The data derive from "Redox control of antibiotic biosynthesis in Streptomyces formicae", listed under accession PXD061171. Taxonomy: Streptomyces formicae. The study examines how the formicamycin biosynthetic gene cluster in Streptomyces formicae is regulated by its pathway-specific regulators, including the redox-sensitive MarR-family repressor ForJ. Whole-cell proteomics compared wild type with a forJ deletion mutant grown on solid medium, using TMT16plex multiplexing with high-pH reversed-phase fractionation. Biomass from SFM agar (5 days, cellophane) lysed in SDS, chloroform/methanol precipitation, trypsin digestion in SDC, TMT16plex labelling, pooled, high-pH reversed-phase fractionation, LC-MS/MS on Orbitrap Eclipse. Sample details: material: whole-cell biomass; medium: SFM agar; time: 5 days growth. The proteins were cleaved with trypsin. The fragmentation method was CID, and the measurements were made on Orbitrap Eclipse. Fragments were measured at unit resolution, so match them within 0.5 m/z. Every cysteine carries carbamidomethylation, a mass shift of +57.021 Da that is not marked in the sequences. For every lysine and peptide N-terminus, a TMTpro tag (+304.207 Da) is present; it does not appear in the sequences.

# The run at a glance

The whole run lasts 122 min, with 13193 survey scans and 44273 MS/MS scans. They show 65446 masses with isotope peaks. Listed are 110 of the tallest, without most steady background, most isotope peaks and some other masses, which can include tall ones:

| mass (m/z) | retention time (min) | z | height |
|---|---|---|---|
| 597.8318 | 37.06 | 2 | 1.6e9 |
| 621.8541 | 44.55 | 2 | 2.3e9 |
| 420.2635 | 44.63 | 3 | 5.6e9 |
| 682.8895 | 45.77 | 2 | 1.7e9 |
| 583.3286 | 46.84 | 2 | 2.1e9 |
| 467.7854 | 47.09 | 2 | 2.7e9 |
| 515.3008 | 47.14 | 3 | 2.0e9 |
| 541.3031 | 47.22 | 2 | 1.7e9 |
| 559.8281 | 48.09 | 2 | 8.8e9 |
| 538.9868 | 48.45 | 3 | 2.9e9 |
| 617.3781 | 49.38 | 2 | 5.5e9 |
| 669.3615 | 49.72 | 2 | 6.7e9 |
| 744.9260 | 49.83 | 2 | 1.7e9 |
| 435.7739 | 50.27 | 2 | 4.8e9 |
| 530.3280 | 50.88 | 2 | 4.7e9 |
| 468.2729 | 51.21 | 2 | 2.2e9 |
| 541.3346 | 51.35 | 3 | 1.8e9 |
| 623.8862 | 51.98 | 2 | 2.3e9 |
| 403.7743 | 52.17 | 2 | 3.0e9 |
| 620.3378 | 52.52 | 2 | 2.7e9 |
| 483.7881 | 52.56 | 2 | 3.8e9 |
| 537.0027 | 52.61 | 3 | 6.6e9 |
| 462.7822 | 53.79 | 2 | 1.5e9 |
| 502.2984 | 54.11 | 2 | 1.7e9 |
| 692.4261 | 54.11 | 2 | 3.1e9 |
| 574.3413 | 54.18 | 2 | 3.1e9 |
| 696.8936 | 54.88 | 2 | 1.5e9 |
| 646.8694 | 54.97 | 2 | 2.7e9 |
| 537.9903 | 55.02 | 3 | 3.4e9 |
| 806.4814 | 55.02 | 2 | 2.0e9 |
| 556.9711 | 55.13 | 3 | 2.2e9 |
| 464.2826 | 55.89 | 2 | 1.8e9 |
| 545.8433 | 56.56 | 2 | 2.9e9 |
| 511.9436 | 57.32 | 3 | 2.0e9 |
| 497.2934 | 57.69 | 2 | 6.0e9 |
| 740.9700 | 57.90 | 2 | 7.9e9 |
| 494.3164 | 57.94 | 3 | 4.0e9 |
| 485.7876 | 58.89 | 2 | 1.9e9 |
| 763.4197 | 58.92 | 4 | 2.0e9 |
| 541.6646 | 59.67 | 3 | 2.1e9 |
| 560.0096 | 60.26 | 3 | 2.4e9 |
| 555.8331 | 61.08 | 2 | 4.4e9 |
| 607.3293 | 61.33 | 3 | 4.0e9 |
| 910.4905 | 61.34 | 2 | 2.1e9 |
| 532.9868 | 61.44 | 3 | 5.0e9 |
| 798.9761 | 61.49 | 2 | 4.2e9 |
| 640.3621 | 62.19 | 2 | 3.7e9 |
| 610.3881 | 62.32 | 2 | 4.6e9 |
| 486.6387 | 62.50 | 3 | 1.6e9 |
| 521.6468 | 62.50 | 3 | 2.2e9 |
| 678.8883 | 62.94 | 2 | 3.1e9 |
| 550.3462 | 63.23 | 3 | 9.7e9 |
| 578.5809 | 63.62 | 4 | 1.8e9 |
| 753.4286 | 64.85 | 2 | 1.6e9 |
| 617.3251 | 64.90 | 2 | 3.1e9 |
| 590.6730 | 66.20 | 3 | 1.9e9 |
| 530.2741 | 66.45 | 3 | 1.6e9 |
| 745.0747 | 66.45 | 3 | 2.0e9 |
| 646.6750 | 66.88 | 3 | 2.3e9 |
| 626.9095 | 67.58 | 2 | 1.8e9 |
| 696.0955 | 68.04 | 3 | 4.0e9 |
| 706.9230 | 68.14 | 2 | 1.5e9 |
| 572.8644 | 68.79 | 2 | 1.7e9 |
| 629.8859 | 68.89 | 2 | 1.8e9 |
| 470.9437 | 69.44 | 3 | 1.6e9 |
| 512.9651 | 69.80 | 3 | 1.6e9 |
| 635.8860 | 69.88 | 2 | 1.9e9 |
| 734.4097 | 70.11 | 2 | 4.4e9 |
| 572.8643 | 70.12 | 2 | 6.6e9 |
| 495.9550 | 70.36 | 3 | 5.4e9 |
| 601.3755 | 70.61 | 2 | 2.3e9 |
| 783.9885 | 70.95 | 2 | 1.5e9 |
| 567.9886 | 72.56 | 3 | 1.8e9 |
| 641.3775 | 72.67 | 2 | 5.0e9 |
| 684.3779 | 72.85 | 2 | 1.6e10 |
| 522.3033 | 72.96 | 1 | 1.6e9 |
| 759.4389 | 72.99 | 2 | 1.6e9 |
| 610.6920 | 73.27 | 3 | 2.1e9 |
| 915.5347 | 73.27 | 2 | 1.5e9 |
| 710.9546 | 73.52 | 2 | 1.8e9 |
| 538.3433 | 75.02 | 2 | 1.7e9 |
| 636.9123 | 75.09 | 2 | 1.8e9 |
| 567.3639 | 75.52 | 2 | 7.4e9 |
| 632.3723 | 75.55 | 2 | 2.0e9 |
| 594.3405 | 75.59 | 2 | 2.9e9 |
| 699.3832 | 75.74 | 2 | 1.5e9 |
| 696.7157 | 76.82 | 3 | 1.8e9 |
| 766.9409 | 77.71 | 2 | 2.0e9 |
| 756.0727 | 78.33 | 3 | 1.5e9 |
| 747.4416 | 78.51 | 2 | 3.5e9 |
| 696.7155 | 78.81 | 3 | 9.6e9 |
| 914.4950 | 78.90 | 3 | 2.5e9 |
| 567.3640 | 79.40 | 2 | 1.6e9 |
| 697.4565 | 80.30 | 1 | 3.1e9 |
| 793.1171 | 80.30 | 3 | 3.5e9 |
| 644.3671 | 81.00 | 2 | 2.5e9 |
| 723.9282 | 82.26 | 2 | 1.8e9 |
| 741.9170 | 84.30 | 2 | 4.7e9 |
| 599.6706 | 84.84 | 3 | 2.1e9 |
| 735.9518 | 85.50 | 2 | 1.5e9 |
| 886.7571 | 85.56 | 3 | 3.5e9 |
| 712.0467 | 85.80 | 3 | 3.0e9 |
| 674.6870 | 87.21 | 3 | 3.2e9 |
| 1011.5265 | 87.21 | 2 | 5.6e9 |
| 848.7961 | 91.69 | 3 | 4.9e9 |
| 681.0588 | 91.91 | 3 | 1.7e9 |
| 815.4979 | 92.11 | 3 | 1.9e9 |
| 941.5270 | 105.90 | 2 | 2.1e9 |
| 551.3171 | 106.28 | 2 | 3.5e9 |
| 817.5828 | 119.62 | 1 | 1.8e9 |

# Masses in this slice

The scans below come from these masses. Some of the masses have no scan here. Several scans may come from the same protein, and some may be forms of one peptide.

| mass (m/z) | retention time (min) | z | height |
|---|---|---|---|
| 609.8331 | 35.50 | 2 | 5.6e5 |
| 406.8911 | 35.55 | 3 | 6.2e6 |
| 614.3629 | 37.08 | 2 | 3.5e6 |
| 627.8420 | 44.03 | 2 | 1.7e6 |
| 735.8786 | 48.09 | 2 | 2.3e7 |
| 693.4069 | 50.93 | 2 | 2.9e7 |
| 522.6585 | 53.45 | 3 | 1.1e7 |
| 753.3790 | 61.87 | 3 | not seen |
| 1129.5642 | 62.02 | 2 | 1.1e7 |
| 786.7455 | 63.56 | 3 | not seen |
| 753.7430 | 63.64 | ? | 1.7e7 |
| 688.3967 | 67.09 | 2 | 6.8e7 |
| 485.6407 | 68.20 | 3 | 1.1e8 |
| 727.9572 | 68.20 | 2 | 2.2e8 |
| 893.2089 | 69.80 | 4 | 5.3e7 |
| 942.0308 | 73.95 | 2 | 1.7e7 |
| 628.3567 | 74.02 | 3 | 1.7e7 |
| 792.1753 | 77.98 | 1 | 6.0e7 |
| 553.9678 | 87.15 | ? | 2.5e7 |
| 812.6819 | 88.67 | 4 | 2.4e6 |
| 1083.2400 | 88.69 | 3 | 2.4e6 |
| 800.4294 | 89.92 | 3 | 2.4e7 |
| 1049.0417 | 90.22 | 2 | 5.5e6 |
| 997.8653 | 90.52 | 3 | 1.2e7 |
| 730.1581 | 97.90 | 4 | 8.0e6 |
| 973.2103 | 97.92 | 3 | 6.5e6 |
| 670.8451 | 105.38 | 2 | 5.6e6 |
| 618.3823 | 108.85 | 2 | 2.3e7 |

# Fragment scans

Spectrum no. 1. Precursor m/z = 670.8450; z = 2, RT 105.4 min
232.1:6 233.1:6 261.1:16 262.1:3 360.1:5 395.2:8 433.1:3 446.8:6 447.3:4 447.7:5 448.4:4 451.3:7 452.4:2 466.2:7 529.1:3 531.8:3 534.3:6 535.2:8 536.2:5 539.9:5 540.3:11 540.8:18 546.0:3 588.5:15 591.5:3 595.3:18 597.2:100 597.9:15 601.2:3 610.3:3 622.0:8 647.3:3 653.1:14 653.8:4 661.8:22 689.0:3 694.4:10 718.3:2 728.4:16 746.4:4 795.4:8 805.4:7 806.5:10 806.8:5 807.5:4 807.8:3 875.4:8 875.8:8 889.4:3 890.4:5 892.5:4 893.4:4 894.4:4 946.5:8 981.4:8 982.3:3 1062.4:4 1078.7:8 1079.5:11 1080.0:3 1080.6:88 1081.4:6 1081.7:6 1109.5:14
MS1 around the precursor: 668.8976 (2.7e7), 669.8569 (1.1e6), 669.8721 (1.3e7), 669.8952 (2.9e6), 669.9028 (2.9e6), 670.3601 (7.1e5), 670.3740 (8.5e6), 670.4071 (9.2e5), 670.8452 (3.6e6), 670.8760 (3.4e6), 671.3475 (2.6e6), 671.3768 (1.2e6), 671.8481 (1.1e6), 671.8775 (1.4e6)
Top candidate: no peptide assigned

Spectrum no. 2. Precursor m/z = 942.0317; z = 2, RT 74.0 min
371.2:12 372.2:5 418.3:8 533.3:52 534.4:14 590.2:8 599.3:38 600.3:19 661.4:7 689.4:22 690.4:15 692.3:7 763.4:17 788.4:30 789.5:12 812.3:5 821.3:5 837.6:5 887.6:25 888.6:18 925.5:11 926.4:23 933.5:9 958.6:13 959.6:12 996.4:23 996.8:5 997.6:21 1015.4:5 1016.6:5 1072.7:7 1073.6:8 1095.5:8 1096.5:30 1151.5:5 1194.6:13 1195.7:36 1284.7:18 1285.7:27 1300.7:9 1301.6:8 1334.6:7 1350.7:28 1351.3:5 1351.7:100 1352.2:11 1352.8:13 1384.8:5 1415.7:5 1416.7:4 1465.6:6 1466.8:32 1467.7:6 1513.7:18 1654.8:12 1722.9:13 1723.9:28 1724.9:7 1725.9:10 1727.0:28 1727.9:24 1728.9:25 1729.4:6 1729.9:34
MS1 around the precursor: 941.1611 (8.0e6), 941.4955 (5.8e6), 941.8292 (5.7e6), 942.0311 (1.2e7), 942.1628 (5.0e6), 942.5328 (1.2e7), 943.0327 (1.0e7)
Top candidate: LDGVVVAGGPDVEPVR [0.99]
Source protein: Glutamine amidotransferase (KY5_1411, A0A291Q401)
Explained peaks: 371.2 = y3, 418.3 = b1, 533.3 = b2, 534.4 = b2 iso1, 599.3 = y5, 600.3 = y5 iso1, 661.4 = a4, 689.4 = b4, 788.4 = b5, 789.5 = b5 iso1, 887.6 = b6, 888.6 = b6 iso1, 925.5 = y9, 958.6 = b7, 996.4 = y10, 1072.7 = b9, 1095.5 = y11, 1194.6 = y12, 1284.7 = b11, 1350.7 = y14, 1465.6 = y15

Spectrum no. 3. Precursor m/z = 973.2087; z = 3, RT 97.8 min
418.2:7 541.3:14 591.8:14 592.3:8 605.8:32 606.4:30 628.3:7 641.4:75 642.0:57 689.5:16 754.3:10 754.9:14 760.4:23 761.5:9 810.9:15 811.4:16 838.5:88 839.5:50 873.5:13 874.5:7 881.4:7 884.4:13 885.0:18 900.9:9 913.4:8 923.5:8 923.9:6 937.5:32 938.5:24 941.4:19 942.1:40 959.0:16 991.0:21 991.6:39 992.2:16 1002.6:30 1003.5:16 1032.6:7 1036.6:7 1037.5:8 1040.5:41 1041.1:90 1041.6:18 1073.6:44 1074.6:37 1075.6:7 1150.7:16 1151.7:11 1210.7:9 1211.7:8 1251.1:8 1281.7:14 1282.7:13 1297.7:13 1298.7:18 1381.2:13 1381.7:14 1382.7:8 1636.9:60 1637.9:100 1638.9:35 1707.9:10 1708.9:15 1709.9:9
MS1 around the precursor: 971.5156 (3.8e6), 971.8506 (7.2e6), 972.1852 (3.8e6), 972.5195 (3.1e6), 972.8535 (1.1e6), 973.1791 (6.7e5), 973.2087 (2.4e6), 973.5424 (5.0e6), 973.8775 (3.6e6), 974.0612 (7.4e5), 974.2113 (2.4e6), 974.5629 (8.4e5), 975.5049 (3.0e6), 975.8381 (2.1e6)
Top candidate: IAAEAIEAHAPELFNVVPLSPATPR [0.99]
Source protein: Uncharacterized protein (KY5_2566, A0A291Q825)
Explained peaks: 418.2 = b1, 541.3 = y5, 605.8 = b9^2, 628.3 = y6, 641.4 = b10^2, 689.5 = b4, 754.3 = b12^2, 760.4 = b5, 761.5 = b5 iso1, 811.4 = b13^2, 838.5 = y8, 839.5 = y8 iso1, 873.5 = b6, 874.5 = b6 iso1, 884.4 = b14^2, 923.5 = y17^2, 937.5 = y9, 938.5 = y9 iso1, 941.4 = b15^2, 959.0 = y18^2, 991.0 = b16^2, 1002.6 = b7, 1003.5 = b7 iso1, 1036.6 = y10, 1040.5 = b17^2, 1073.6 = b8, 1074.6 = b8 iso1, 1150.7 = y11, 1151.7 = y11 iso1, 1210.7 = b9, 1211.7 = b9 iso1, 1251.1 = y24^2, 1281.7 = b10, 1282.7 = b10 iso1, 1297.7 = y12, 1636.9 = y15, 1707.9 = y16

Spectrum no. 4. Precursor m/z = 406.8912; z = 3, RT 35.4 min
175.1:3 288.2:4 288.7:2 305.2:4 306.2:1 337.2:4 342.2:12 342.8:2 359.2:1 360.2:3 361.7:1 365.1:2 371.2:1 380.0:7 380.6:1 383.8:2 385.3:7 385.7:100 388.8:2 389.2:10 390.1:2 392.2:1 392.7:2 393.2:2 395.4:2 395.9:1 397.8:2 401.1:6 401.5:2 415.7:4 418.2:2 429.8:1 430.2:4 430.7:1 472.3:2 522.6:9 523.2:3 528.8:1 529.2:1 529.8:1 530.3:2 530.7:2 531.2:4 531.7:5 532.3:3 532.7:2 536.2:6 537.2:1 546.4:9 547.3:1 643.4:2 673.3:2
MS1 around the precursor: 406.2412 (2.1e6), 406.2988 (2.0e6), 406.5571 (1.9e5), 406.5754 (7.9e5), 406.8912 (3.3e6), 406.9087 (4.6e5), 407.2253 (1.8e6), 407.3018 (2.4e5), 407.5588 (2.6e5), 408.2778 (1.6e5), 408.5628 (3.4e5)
Top candidate: LQHM(+15.99)VDR [0.99]
Source protein: phosphoserine phosphatase (KY5_1405c, A0A291Q4J3)
Explained peaks: 175.1 = y1, 337.2 = y5^2, 342.2 = b3^2, 389.2 = y3, 390.1 = y3 iso1, 415.7 = b4^2, 418.2 = b1, 522.6 = b6^2, 536.2 = y4, 537.2 = y4 iso1, 546.4 = b2, 547.3 = b2 iso1, 673.3 = y5

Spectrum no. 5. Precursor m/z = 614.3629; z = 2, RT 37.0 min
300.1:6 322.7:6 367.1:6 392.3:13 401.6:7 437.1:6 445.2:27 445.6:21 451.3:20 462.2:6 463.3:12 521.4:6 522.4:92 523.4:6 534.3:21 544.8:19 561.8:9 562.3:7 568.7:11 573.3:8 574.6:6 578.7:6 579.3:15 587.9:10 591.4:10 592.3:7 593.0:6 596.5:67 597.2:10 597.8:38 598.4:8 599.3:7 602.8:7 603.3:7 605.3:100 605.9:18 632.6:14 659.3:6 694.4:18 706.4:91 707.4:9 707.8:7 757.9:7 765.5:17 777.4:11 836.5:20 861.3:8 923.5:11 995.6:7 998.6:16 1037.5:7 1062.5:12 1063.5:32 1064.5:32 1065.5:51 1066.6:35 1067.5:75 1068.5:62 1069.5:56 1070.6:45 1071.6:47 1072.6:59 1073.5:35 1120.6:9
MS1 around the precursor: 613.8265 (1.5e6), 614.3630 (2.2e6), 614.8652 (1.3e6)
Top candidate: SAAGDAK [0.99]
Source protein: Putative two-component system response regulator (KY5_5877, A0A291QHH9)
Explained peaks: 392.3 = b1, 445.2 = b2-H2O, 451.3 = y1, 463.3 = b2, 522.4 = y2, 523.4 = y2 iso1, 534.3 = b3, 573.3 = b4-H2O, 591.4 = b4, 605.3 = parent-H2O^2, 694.4 = y4, 706.4 = b5, 707.4 = b5 iso1, 765.5 = y5, 777.4 = b6, 836.5 = y6

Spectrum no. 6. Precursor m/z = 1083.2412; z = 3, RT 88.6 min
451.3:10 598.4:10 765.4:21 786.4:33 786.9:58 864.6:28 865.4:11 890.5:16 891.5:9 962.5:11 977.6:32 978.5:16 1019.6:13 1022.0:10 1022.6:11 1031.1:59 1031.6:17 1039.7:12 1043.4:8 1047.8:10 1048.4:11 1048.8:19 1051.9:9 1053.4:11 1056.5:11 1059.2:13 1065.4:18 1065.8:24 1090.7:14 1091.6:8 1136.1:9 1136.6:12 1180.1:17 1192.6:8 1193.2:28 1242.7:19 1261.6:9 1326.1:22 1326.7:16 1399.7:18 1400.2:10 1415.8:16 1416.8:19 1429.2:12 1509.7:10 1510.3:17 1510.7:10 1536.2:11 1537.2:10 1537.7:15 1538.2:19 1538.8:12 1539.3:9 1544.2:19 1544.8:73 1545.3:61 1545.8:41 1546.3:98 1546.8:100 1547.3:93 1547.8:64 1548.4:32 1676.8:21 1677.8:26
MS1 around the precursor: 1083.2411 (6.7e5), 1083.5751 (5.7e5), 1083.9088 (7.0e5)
Top candidate: SCNVVLIGNQTADRPWIEYEFK [0.99]
Source protein: Thoeris protein ThsB TIR-like domain-containing protein (KY5_3708, A0A291QB50)
Explained peaks: 451.3 = y1, 598.4 = y2, 765.4 = b4, 786.4 = y9^2, 864.6 = b5, 865.4 = b5 iso1, 890.5 = y4, 891.5 = y4 iso1, 977.6 = b6, 978.5 = b6 iso1, 1019.6 = y5, 1090.7 = b7, 1091.6 = b7 iso1, 1136.1 = y16^2, 1180.1 = b18^2, 1192.6 = y17^2, 1261.6 = b9, 1326.1 = b20^2, 1415.8 = y8, 1429.2 = y21^2, 1676.8 = b13, 1677.8 = b13 iso1

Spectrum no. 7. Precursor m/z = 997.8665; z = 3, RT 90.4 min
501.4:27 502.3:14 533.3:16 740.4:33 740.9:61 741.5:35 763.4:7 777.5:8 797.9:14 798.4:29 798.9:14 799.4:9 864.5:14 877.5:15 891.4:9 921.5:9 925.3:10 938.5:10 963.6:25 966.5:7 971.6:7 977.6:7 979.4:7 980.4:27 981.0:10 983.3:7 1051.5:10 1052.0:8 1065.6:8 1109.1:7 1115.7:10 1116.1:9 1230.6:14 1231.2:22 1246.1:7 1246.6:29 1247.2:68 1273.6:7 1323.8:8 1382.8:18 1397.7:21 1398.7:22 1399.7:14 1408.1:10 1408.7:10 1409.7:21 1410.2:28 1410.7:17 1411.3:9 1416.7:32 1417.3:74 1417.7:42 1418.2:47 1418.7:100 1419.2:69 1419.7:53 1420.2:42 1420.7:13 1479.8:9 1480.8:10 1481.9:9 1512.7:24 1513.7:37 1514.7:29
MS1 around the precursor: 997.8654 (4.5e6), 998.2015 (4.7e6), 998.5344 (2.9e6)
Top candidate: GGNPFSGFTLDDGKVQFDQVVR [0.90]
Source protein: Thoeris protein ThsB TIR-like domain-containing protein (KY5_3708, A0A291QB50)
Explained peaks: 501.4 = y4, 533.3 = b3, 740.4 = y10^2, 763.4 = y6, 777.5 = b5, 798.4 = y11^2, 864.5 = b6, 891.4 = y7, 921.5 = b7, 1051.5 = b8-NH3 or b15^2, 1230.6 = y19^2, 1246.6 = b18^2, 1397.7 = b11, 1398.7 = b11 iso1, 1409.7 = b21^2, 1479.8 = y10, 1512.7 = b12

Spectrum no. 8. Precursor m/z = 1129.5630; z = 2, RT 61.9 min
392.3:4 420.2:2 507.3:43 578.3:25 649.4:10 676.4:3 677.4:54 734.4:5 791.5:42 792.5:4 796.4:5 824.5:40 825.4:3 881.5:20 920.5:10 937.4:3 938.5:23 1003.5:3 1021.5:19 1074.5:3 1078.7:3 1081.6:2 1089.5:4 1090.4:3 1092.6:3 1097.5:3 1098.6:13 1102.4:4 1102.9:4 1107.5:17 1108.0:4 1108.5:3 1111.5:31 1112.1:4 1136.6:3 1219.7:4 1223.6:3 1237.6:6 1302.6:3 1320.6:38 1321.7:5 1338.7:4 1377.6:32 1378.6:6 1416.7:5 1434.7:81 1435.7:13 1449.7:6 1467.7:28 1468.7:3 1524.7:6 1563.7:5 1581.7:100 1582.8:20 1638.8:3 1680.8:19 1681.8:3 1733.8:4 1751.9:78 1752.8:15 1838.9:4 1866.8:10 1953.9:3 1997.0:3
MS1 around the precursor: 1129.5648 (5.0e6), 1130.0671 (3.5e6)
Top candidate: SDAVFGGPTTTEGGGLSGTSR [0.99]
Source protein: Secreted protein (KY5_0109c, A0A291Q0V4)
Explained peaks: 392.3 = b1, 420.2 = y4, 507.3 = b2 or y5, 578.3 = b3, 649.4 = a4, 677.4 = y7 or b4, 734.4 = y8, 791.5 = y9, 792.5 = y9 iso1, 796.4 = a5, 824.5 = b5, 825.4 = b5 iso1, 881.5 = b6, 920.5 = b7-H2O or y10, 938.5 = b7, 1003.5 = y11-H2O, 1021.5 = y11, 1136.6 = b9, 1219.7 = b10-H2O, 1223.6 = y13, 1237.6 = b10, 1302.6 = y14-H2O, 1320.6 = y14, 1338.7 = b11, 1377.6 = y15, 1378.6 = y15 iso1, 1416.7 = y16-H2O, 1434.7 = y16, 1435.7 = y16 iso1, 1449.7 = b12-H2O, 1467.7 = b12, 1468.7 = b12 iso1, 1524.7 = b13, 1581.7 = y17, 1582.8 = y17 iso1, 1638.8 = b15, 1680.8 = y18, 1681.8 = y18 iso1, 1751.9 = y19, 1752.8 = y19 iso1, 1838.9 = b17, 1866.8 = y20, 1997.0 = b19

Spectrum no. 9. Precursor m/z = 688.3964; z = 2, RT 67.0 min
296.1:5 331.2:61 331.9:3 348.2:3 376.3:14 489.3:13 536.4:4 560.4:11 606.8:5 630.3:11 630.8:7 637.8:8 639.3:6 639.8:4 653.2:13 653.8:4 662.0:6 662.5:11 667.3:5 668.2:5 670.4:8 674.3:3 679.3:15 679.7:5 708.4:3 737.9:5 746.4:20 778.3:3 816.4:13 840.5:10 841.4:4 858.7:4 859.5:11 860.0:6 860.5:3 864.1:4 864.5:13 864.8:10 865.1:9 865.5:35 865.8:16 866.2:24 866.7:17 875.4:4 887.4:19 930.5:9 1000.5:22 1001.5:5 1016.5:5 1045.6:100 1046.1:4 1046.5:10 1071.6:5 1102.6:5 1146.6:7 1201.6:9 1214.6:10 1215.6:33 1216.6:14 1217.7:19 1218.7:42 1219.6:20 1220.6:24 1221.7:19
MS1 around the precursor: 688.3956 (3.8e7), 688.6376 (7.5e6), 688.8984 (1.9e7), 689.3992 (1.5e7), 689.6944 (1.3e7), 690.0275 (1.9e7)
Top candidate: ALAGELADGVR [0.99]
Source protein: Tryptophan synthase alpha chain (trpA, A0A291Q5F0)
Explained peaks: 331.2 = y3, 348.2 = a1, 376.3 = b1, 489.3 = b2, 560.4 = b3, 630.3 = y6, 679.3 = parent-H2O^2, 746.4 = b5, 816.4 = y8, 859.5 = b6, 887.4 = y9, 930.5 = b7, 1000.5 = y10, 1001.5 = y10 iso1, 1045.6 = b8, 1102.6 = b9, 1201.6 = b10

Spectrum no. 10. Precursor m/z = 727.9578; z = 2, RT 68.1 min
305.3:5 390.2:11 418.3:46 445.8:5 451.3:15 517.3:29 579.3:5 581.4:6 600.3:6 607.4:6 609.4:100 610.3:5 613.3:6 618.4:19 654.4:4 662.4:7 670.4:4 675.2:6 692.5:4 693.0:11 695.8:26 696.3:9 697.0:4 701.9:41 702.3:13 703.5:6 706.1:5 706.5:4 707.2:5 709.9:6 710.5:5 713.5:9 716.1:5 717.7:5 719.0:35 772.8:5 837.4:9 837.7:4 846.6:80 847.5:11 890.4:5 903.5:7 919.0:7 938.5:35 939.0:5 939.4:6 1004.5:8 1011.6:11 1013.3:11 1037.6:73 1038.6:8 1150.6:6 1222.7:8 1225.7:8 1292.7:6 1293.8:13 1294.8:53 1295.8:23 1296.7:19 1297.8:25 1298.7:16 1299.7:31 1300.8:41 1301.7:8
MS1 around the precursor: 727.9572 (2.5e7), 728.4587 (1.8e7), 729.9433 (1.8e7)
Top candidate: IVTIDGTK [0.99]
Source protein: Ribose ABC transport system, periplasmic ribose-binding protein RbsB (KY5_7372c, A0A291QKP0)
Explained peaks: 390.2 = a1, 418.3 = b1, 451.3 = y1, 517.3 = b2, 600.3 = b3-H2O, 609.4 = y3, 610.3 = y3 iso1, 618.4 = b3, 706.5 = y4-H2O, 713.5 = b4-H2O, 719.0 = parent-H2O^2, 837.4 = y5, 846.6 = b5, 847.5 = b5 iso1, 903.5 = b6, 938.5 = y6, 1004.5 = b7, 1037.6 = y7, 1038.6 = y7 iso1

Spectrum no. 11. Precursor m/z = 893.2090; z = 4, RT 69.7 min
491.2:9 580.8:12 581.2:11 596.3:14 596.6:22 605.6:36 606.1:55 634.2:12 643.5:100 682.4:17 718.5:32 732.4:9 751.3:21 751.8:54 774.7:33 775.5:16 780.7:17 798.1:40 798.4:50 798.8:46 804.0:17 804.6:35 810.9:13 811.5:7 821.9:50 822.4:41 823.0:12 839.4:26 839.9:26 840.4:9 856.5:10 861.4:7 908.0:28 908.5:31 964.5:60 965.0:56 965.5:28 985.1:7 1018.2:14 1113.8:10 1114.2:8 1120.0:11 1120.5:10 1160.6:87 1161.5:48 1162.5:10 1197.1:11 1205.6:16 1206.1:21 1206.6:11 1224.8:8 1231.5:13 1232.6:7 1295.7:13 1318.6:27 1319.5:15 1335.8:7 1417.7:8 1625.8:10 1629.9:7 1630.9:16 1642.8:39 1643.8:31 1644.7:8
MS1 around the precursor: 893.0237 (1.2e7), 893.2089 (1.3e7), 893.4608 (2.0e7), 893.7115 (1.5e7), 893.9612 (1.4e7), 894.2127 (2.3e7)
Top candidate: YRGEVEPIDSVAGHIPGAVSAPTTENVTADGR [0.99]
Source protein: Thiosulfate sulfurtransferase, rhodanese (KY5_5983, A0A291QH16)
Explained peaks: 580.8 = y11^2, 596.3 = a2, 682.4 = b9^2, 718.5 = b18^3, 732.4 = y7, 751.8 = b19^3, 780.7 = b20^3, 810.9 = b12^2, 821.9 = y17^2, 839.9 = b13^2, 861.4 = y8, 908.0 = b14^2, 964.5 = b15^2, 985.1 = b26^3, 1018.2 = b27^3, 1113.8 = b30^3, 1160.6 = y11, 1161.5 = y11 iso1, 1197.1 = b21-NH3^2 or b21-H2O^2, 1205.6 = b21^2, 1231.5 = y12, 1232.6 = y12 iso1, 1295.7 = b23-H2O^2, 1318.6 = y13, 1319.5 = y13 iso1, 1335.8 = a9, 1417.7 = y14, 1625.8 = y17-NH3, 1642.8 = y17, 1643.8 = y17 iso1

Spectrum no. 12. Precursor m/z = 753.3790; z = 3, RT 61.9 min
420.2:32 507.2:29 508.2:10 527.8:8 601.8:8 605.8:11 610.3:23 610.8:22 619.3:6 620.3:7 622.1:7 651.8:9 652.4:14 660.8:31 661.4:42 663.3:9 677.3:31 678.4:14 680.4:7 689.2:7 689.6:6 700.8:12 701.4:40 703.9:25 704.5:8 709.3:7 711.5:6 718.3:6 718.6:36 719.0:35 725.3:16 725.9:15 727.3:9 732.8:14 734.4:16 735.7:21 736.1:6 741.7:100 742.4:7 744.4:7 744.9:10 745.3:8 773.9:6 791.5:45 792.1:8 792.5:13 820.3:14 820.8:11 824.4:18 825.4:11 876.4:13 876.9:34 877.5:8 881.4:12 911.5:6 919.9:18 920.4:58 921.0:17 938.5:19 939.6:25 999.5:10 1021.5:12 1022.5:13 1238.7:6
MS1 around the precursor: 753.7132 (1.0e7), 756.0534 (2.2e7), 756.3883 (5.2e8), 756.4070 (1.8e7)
The same neutral mass as scan 8, in a different charge state and at about the same time. Recurring here: that scan's b5, b6, b7, y4, y8 and y11.
Top candidate: SDAVFGGPTTTEGGGLSGTSR [0.99]
Source protein: Secreted protein (KY5_0109c, A0A291Q0V4)
Explained peaks: 420.2 = y4, 507.2 = y5 or b2, 610.3 = b10-H2O^2, 619.3 = b10^2, 620.3 = y6, 651.8 = y14-H2O^2, 660.8 = y14^2, 677.3 = y7 or b4, 680.4 = y15-H2O^2, 689.2 = y15^2, 718.3 = y16^2, 725.3 = b12-H2O^2, 734.4 = y8, 820.3 = b15^2, 824.4 = b5, 825.4 = b5 iso1, 876.4 = y19^2 or b16^2, 881.4 = b6, 919.9 = b17^2, 920.4 = y10, 938.5 = b7, 939.6 = b18-H2O^2, 1021.5 = y11

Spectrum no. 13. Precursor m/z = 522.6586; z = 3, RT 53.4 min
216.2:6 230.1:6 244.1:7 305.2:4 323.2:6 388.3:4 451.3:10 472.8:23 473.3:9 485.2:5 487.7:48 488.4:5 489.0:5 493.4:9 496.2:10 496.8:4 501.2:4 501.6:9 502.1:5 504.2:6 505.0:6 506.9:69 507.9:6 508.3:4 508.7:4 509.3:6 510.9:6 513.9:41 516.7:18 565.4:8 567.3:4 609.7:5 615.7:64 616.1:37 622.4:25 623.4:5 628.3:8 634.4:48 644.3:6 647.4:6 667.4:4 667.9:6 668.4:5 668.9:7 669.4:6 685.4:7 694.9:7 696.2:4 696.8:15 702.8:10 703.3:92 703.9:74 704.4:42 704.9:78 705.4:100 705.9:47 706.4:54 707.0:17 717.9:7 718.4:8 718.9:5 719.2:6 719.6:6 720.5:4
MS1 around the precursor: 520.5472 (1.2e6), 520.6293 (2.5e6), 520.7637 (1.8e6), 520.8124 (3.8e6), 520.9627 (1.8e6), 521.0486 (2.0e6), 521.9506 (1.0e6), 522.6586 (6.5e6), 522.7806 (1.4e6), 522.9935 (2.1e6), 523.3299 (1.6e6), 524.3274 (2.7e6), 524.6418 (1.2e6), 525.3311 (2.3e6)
Top candidate: RLQLEGGGK [0.50]; else other [0.50]
Source protein: Putative two-component system response regulator (KY5_5877, A0A291QHH9), if the peptide is right
Explained peaks: 451.3 = y1, 472.8 = b5^2, 501.6 = b6^2, 508.3 = y2, 516.7 = parent-H2O^3, 565.4 = y3, 622.4 = y4, 623.4 = y4 iso1

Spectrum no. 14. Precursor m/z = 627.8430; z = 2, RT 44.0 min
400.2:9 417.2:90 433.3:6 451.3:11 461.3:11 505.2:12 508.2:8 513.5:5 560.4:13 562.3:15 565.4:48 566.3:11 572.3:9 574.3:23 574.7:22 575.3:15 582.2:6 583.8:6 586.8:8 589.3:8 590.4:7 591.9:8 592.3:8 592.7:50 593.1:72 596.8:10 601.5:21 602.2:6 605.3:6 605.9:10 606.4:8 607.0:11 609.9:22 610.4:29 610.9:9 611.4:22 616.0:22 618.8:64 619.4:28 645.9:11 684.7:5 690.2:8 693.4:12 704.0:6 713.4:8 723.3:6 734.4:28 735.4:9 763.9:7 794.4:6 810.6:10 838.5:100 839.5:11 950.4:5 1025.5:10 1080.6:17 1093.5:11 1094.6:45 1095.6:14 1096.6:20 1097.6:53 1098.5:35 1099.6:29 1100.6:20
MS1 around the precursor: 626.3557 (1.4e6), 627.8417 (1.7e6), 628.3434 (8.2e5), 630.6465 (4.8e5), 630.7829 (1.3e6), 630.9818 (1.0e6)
Top candidate: GVVYDNGAR [0.95]
Source protein: Amidohydrolase-related domain-containing protein (KY5_3942c, A0A291QAX6)
Explained peaks: 400.2 = y4-NH3, 417.2 = y4, 433.3 = a2, 461.3 = b2, 560.4 = b3, 618.8 = parent-H2O^2, 723.3 = b4, 794.4 = y7, 838.5 = b5, 839.5 = b5 iso1, 1080.6 = b8

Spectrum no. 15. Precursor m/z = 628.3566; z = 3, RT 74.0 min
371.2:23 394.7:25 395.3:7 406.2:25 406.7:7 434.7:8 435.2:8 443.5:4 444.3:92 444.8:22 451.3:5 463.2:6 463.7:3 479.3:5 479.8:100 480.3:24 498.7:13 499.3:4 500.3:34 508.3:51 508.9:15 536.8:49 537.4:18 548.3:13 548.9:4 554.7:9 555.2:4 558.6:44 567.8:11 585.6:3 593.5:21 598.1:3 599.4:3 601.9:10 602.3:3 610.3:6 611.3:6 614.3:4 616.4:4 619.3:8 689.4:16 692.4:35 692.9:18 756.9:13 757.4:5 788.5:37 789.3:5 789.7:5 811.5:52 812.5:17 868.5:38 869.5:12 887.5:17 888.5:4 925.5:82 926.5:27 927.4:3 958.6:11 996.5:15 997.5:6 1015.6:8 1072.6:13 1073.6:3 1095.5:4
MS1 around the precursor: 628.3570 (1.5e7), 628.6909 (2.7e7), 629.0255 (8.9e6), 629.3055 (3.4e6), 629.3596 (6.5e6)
The same neutral mass as scan 2, in a different charge state and at about the same time. Recurring here: that scan's b6, b7, b9, y3, y5, y9, y10 and y11.
Top candidate: LDGVVVAGGPDVEPVR [0.99]
Source protein: Glutamine amidotransferase (KY5_1411, A0A291Q401)
Explained peaks: 371.2 = y3, 406.2 = y7^2, 434.7 = y8^2, 444.3 = b6^2, 463.2 = y9^2, 479.8 = b7^2, 498.7 = y10^2, 500.3 = y4, 508.3 = b8^2, 536.8 = b9^2, 548.3 = y11^2, 585.6 = b10^2, 599.4 = y5, 689.4 = b4, 692.4 = b12^2, 756.9 = b13^2, 788.5 = b5, 811.5 = y7, 812.5 = y7 iso1, 868.5 = y8, 887.5 = b6, 888.5 = b6 iso1, 925.5 = y9, 926.5 = y9 iso1, 958.6 = b7, 996.5 = y10, 997.5 = y10 iso1, 1015.6 = b8, 1072.6 = b9, 1073.6 = b9 iso1, 1095.5 = y11

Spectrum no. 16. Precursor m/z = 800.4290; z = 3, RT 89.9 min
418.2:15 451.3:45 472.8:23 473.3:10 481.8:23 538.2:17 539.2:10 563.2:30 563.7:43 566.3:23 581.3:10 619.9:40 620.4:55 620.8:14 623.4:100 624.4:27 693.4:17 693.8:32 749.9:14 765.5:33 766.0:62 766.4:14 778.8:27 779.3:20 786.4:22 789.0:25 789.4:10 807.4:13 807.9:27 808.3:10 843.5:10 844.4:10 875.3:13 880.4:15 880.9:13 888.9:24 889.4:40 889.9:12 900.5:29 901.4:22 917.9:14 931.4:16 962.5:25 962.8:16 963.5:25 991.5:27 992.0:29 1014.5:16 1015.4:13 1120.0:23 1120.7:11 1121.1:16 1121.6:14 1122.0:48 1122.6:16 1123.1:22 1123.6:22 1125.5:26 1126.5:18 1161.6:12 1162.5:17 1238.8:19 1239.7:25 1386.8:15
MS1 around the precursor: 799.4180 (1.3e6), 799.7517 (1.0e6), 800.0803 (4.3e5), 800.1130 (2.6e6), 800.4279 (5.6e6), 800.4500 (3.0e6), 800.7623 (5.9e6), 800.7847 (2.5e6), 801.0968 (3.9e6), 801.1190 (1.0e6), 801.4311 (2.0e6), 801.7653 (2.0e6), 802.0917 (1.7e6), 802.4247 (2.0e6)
Top candidate: TDAGLTVYIFNGGYGDK [0.99]
Source protein: Sugar ABC transporter sugar-binding protein (KY5_6173, A0A291QHK6)
Explained peaks: 451.3 = y1, 563.7 = b8^2, 566.3 = y2, 581.3 = y8^2, 619.9 = b9^2, 623.4 = y3, 624.4 = y3 iso1, 693.8 = b10^2, 778.8 = b12^2, 786.4 = y4, 807.9 = b13^2, 843.5 = y5, 889.4 = b14^2, 900.5 = y6, 917.9 = b15^2, 962.5 = b7, 1014.5 = y7, 1015.4 = y7 iso1, 1125.5 = b8, 1126.5 = b8 iso1, 1161.6 = y8, 1238.8 = b9

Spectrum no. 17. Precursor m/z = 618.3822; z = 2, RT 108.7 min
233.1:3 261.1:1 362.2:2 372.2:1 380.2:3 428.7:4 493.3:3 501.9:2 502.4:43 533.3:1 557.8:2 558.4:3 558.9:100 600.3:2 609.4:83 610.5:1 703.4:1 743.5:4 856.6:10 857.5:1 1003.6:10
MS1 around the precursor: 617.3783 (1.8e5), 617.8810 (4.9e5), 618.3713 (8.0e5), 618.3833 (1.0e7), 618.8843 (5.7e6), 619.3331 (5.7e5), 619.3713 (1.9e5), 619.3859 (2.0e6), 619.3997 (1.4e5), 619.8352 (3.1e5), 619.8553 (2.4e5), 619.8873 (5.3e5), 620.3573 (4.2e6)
Top candidate: DIPIIFLT [0.99]
Source protein: Putative two-component system response regulator (KY5_5877, A0A291QHH9)
Explained peaks: 233.1 = y2, 362.2 = y3-H2O, 380.2 = y3, 493.3 = y4, 533.3 = b2, 609.4 = parent-H2O^2, 743.5 = b4, 856.6 = b5, 857.5 = b5 iso1, 1003.6 = b6

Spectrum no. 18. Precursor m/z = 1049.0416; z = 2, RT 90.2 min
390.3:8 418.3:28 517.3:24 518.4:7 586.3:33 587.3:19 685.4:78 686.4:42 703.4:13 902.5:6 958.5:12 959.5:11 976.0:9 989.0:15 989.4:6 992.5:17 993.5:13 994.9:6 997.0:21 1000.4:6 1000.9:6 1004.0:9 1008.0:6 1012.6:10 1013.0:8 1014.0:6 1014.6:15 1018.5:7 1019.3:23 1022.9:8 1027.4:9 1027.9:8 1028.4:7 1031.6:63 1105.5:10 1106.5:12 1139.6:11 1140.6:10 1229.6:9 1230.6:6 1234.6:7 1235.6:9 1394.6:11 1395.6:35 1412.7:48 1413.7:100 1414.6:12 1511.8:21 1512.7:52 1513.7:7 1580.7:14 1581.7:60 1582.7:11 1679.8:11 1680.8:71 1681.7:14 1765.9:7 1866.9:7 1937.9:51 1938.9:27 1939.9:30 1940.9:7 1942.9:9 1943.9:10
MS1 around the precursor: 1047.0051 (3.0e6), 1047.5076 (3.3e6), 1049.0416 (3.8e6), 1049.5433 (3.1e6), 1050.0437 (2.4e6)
Top candidate: IVWCEFGTDVPGVSAR [0.99]
Source protein: Serine phosphatase RsbU, regulator of sigma subunit (KY5_6159, A0A291QI28)
Explained peaks: 390.3 = a1, 418.3 = b1, 517.3 = b2, 518.4 = b2 iso1, 586.3 = y6, 685.4 = y7, 686.4 = y7 iso1, 703.4 = b3, 958.5 = y10, 992.5 = b5, 993.5 = b5 iso1, 1105.5 = y11, 1139.6 = b6, 1140.6 = b6 iso1, 1234.6 = y12, 1394.6 = y13, 1412.7 = b9, 1511.8 = b10, 1580.7 = y14, 1679.8 = y15

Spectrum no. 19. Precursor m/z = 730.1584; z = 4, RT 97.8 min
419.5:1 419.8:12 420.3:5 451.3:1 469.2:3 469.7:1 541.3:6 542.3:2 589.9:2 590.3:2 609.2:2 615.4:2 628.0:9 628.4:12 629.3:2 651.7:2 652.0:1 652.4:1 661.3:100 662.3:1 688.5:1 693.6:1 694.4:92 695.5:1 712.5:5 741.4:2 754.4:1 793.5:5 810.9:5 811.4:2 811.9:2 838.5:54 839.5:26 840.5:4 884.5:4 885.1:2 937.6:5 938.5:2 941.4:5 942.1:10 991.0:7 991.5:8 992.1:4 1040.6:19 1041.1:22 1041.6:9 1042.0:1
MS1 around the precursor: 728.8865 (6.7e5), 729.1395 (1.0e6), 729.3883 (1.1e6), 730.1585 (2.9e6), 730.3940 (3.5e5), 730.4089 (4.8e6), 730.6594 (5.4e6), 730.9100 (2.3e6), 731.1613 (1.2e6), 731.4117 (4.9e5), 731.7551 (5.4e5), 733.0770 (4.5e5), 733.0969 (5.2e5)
Same neutral mass as scan 3, in a different charge state and at about the same time. Shared peaks include scan 3's b14^2, b15^2, y5, y6, y8 and y9.
Top candidate: IAAEAIEAHAPELFNVVPLSPATPR [0.90]
Source protein: Uncharacterized protein (KY5_2566, A0A291Q825)
Explained peaks: 419.8 = y8^2, 541.3 = y5, 542.3 = y5 iso1, 628.4 = y6, 629.3 = y6 iso1, 838.5 = y8, 839.5 = y8 iso1, 884.5 = b14^2, 937.6 = y9, 938.5 = y9 iso1, 941.4 = b15^2, 991.5 = b16^2, 1041.1 = b17^2

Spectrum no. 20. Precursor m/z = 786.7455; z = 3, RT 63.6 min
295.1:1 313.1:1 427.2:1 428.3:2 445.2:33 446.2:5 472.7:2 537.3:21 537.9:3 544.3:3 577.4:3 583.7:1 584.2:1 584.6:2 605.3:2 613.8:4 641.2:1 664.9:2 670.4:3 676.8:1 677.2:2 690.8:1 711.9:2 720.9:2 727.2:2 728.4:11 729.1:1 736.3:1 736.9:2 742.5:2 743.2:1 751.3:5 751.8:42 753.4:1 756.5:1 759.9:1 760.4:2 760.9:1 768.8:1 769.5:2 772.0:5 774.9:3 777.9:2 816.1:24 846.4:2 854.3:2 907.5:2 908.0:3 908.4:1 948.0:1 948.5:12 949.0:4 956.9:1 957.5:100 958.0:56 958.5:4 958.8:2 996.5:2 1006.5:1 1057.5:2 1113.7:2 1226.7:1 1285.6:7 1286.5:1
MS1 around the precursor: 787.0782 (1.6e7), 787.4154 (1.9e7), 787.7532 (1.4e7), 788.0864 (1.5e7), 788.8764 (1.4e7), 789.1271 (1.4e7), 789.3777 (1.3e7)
Top candidate: RALDALEPGTGSGTPSVPSQN [0.99]
Source protein: Putative two-component system response regulator (KY5_5877, A0A291QHH9)
Explained peaks: 445.2 = y4, 446.2 = y4 iso1, 537.3 = b7^2, 544.3 = y5, 664.9 = b10^2, 728.4 = y7, 736.9 = b12^2, 742.5 = b4-H2O, 760.4 = b4, 816.1 = b14^2, 908.0 = b16^2, 948.5 = b17-H2O^2, 957.5 = b17^2, 1113.7 = b20^2, 1285.6 = y14, 1286.5 = y14 iso1

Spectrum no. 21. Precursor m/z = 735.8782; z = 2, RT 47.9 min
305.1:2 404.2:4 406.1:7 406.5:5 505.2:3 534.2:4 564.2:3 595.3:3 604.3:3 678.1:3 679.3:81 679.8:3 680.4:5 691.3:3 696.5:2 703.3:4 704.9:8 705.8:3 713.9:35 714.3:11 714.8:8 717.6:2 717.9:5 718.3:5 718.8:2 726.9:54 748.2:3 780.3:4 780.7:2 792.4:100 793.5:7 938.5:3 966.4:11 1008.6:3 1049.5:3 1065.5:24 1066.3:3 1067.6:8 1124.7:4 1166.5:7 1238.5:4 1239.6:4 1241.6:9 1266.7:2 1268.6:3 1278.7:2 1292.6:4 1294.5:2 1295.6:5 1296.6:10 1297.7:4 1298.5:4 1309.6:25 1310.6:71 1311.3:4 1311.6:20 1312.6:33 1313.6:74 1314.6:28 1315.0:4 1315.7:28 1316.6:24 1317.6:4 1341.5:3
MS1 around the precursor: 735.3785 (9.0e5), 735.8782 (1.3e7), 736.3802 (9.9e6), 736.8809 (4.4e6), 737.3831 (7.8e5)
Top candidate: TGTDTWTGTAR [0.99]
Source protein: Secreted protein (KY5_0109c, A0A291Q0V4)
Explained peaks: 404.2 = y4, 406.1 = b1, 505.2 = y5, 564.2 = b3, 679.3 = b4, 691.3 = y6, 726.9 = parent-H2O^2, 780.3 = b5, 792.4 = y7, 793.5 = y7 iso1, 966.4 = b6, 1008.6 = y9, 1049.5 = b7-H2O, 1065.5 = y10, 1066.3 = y10 iso1, 1067.6 = b7, 1268.6 = a10, 1278.7 = b10-H2O, 1296.6 = b10, 1297.7 = b10 iso1

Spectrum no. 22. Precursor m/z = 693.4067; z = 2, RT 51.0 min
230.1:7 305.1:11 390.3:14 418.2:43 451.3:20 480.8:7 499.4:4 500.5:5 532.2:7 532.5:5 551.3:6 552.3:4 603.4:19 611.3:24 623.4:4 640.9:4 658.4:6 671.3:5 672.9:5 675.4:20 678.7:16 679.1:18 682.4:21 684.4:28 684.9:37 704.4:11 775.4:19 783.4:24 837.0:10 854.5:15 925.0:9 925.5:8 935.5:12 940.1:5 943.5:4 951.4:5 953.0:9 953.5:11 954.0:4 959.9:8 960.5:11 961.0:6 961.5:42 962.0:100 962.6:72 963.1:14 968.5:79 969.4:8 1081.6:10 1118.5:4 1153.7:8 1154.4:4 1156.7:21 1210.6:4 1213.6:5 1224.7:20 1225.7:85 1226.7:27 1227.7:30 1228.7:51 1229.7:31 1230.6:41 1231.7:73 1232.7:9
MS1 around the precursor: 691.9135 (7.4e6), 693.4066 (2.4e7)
Top candidate: INATACK [0.99]
Source protein: Ribose ABC transport system, periplasmic ribose-binding protein RbsB (KY5_7372c, A0A291QKP0)
Explained peaks: 390.3 = a1, 418.2 = b1, 451.3 = y1, 532.2 = b2, 603.4 = b3, 611.3 = y2, 682.4 = y3, 684.9 = parent-H2O^2, 704.4 = b4, 775.4 = b5, 783.4 = y4, 854.5 = y5, 935.5 = b6, 968.5 = y6, 969.4 = y6 iso1

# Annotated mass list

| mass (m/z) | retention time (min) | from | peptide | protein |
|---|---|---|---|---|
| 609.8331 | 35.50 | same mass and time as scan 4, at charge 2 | LQHM(+15.99)VDR | phosphoserine phosphatase (A0A291Q4J3) |
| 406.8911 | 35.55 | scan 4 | LQHM(+15.99)VDR | phosphoserine phosphatase (A0A291Q4J3) |
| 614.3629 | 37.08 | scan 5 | SAAGDAK | Putative two-component system response regulator (A0A291QHH9) |
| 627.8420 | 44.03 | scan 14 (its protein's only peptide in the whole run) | GVVYDNGAR | Amidohydrolase-related domain-containing protein (A0A291QAX6) (rests on one peptide) |
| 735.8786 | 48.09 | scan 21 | TGTDTWTGTAR | Secreted protein (A0A291Q0V4) |
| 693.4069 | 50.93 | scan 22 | INATACK | Ribose ABC transport system, periplasmic ribose-binding protein RbsB (A0A291QKP0) |
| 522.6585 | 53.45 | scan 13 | RLQLEGGGK (uncertain) | Putative two-component system response regulator (A0A291QHH9), if the peptide is right |
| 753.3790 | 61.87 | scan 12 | SDAVFGGPTTTEGGGLSGTSR | Secreted protein (A0A291Q0V4) |
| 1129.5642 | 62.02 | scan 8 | SDAVFGGPTTTEGGGLSGTSR | Secreted protein (A0A291Q0V4) |
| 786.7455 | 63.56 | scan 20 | RALDALEPGTGSGTPSVPSQN | Putative two-component system response regulator (A0A291QHH9) |
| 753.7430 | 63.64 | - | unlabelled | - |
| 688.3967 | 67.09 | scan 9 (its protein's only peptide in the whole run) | ALAGELADGVR | trpA (rests on one peptide) |
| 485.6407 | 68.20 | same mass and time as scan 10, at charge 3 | IVTIDGTK | Ribose ABC transport system, periplasmic ribose-binding protein RbsB (A0A291QKP0) |
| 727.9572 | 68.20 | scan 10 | IVTIDGTK | Ribose ABC transport system, periplasmic ribose-binding protein RbsB (A0A291QKP0) |
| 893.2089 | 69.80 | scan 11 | YRGEVEPIDSVAGHIPGAVSAPTTENVTADGR | Thiosulfate sulfurtransferase, rhodanese (A0A291QH16) |
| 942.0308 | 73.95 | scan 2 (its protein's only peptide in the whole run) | LDGVVVAGGPDVEPVR | Glutamine amidotransferase (A0A291Q401) (rests on one peptide) |
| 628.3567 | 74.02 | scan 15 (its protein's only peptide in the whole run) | LDGVVVAGGPDVEPVR | Glutamine amidotransferase (A0A291Q401) (rests on one peptide) |
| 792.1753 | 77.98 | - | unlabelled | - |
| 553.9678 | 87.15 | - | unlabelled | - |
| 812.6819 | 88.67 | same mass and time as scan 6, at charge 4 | SCNVVLIGNQTADRPWIEYEFK | Thoeris protein ThsB TIR-like domain-containing protein (A0A291QB50) |
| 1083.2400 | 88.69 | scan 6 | SCNVVLIGNQTADRPWIEYEFK | Thoeris protein ThsB TIR-like domain-containing protein (A0A291QB50) |
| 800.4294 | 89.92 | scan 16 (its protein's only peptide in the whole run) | TDAGLTVYIFNGGYGDK | Sugar ABC transporter sugar-binding protein (A0A291QHK6) (rests on one peptide) |
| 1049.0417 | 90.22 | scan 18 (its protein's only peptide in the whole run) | IVWCEFGTDVPGVSAR | Serine phosphatase RsbU, regulator of sigma subunit (A0A291QI28) (rests on one peptide) |
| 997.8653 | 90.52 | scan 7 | GGNPFSGFTLDDGKVQFDQVVR | Thoeris protein ThsB TIR-like domain-containing protein (A0A291QB50) |
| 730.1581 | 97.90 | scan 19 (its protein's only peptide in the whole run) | IAAEAIEAHAPELFNVVPLSPATPR | Uncharacterized protein (A0A291Q825) (rests on one peptide) |
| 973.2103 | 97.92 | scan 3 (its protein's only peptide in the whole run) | IAAEAIEAHAPELFNVVPLSPATPR | Uncharacterized protein (A0A291Q825) (rests on one peptide) |
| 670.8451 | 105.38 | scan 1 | unlabelled | - |
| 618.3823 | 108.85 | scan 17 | DIPIIFLT | Putative two-component system response regulator (A0A291QHH9) |

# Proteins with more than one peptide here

- Scans 5, 17 and 20: 3 peptides of Putative two-component system response regulator (KY5_5877, A0A291QHH9). These scans cover residues 78-85, 149-155 and 207-227 of its 227 residues. Scan 13 may belong here too.
- Scans 6 and 7: 2 peptides of Thoeris protein ThsB TIR-like domain-containing protein (KY5_3708, A0A291QB50). These scans cover residues 5-26 and 54-75 of its 109 residues.
- Scans 8, 12 and 21: 2 peptides of Secreted protein (KY5_0109c, A0A291Q0V4). These scans cover residues 149-159 and 204-224 of its 260 residues.
- Scans 10 and 22: 2 peptides of Ribose ABC transport system, periplasmic ribose-binding protein RbsB (KY5_7372c, A0A291QKP0). These scans cover residues 164-170 and 290-297 of its 359 residues.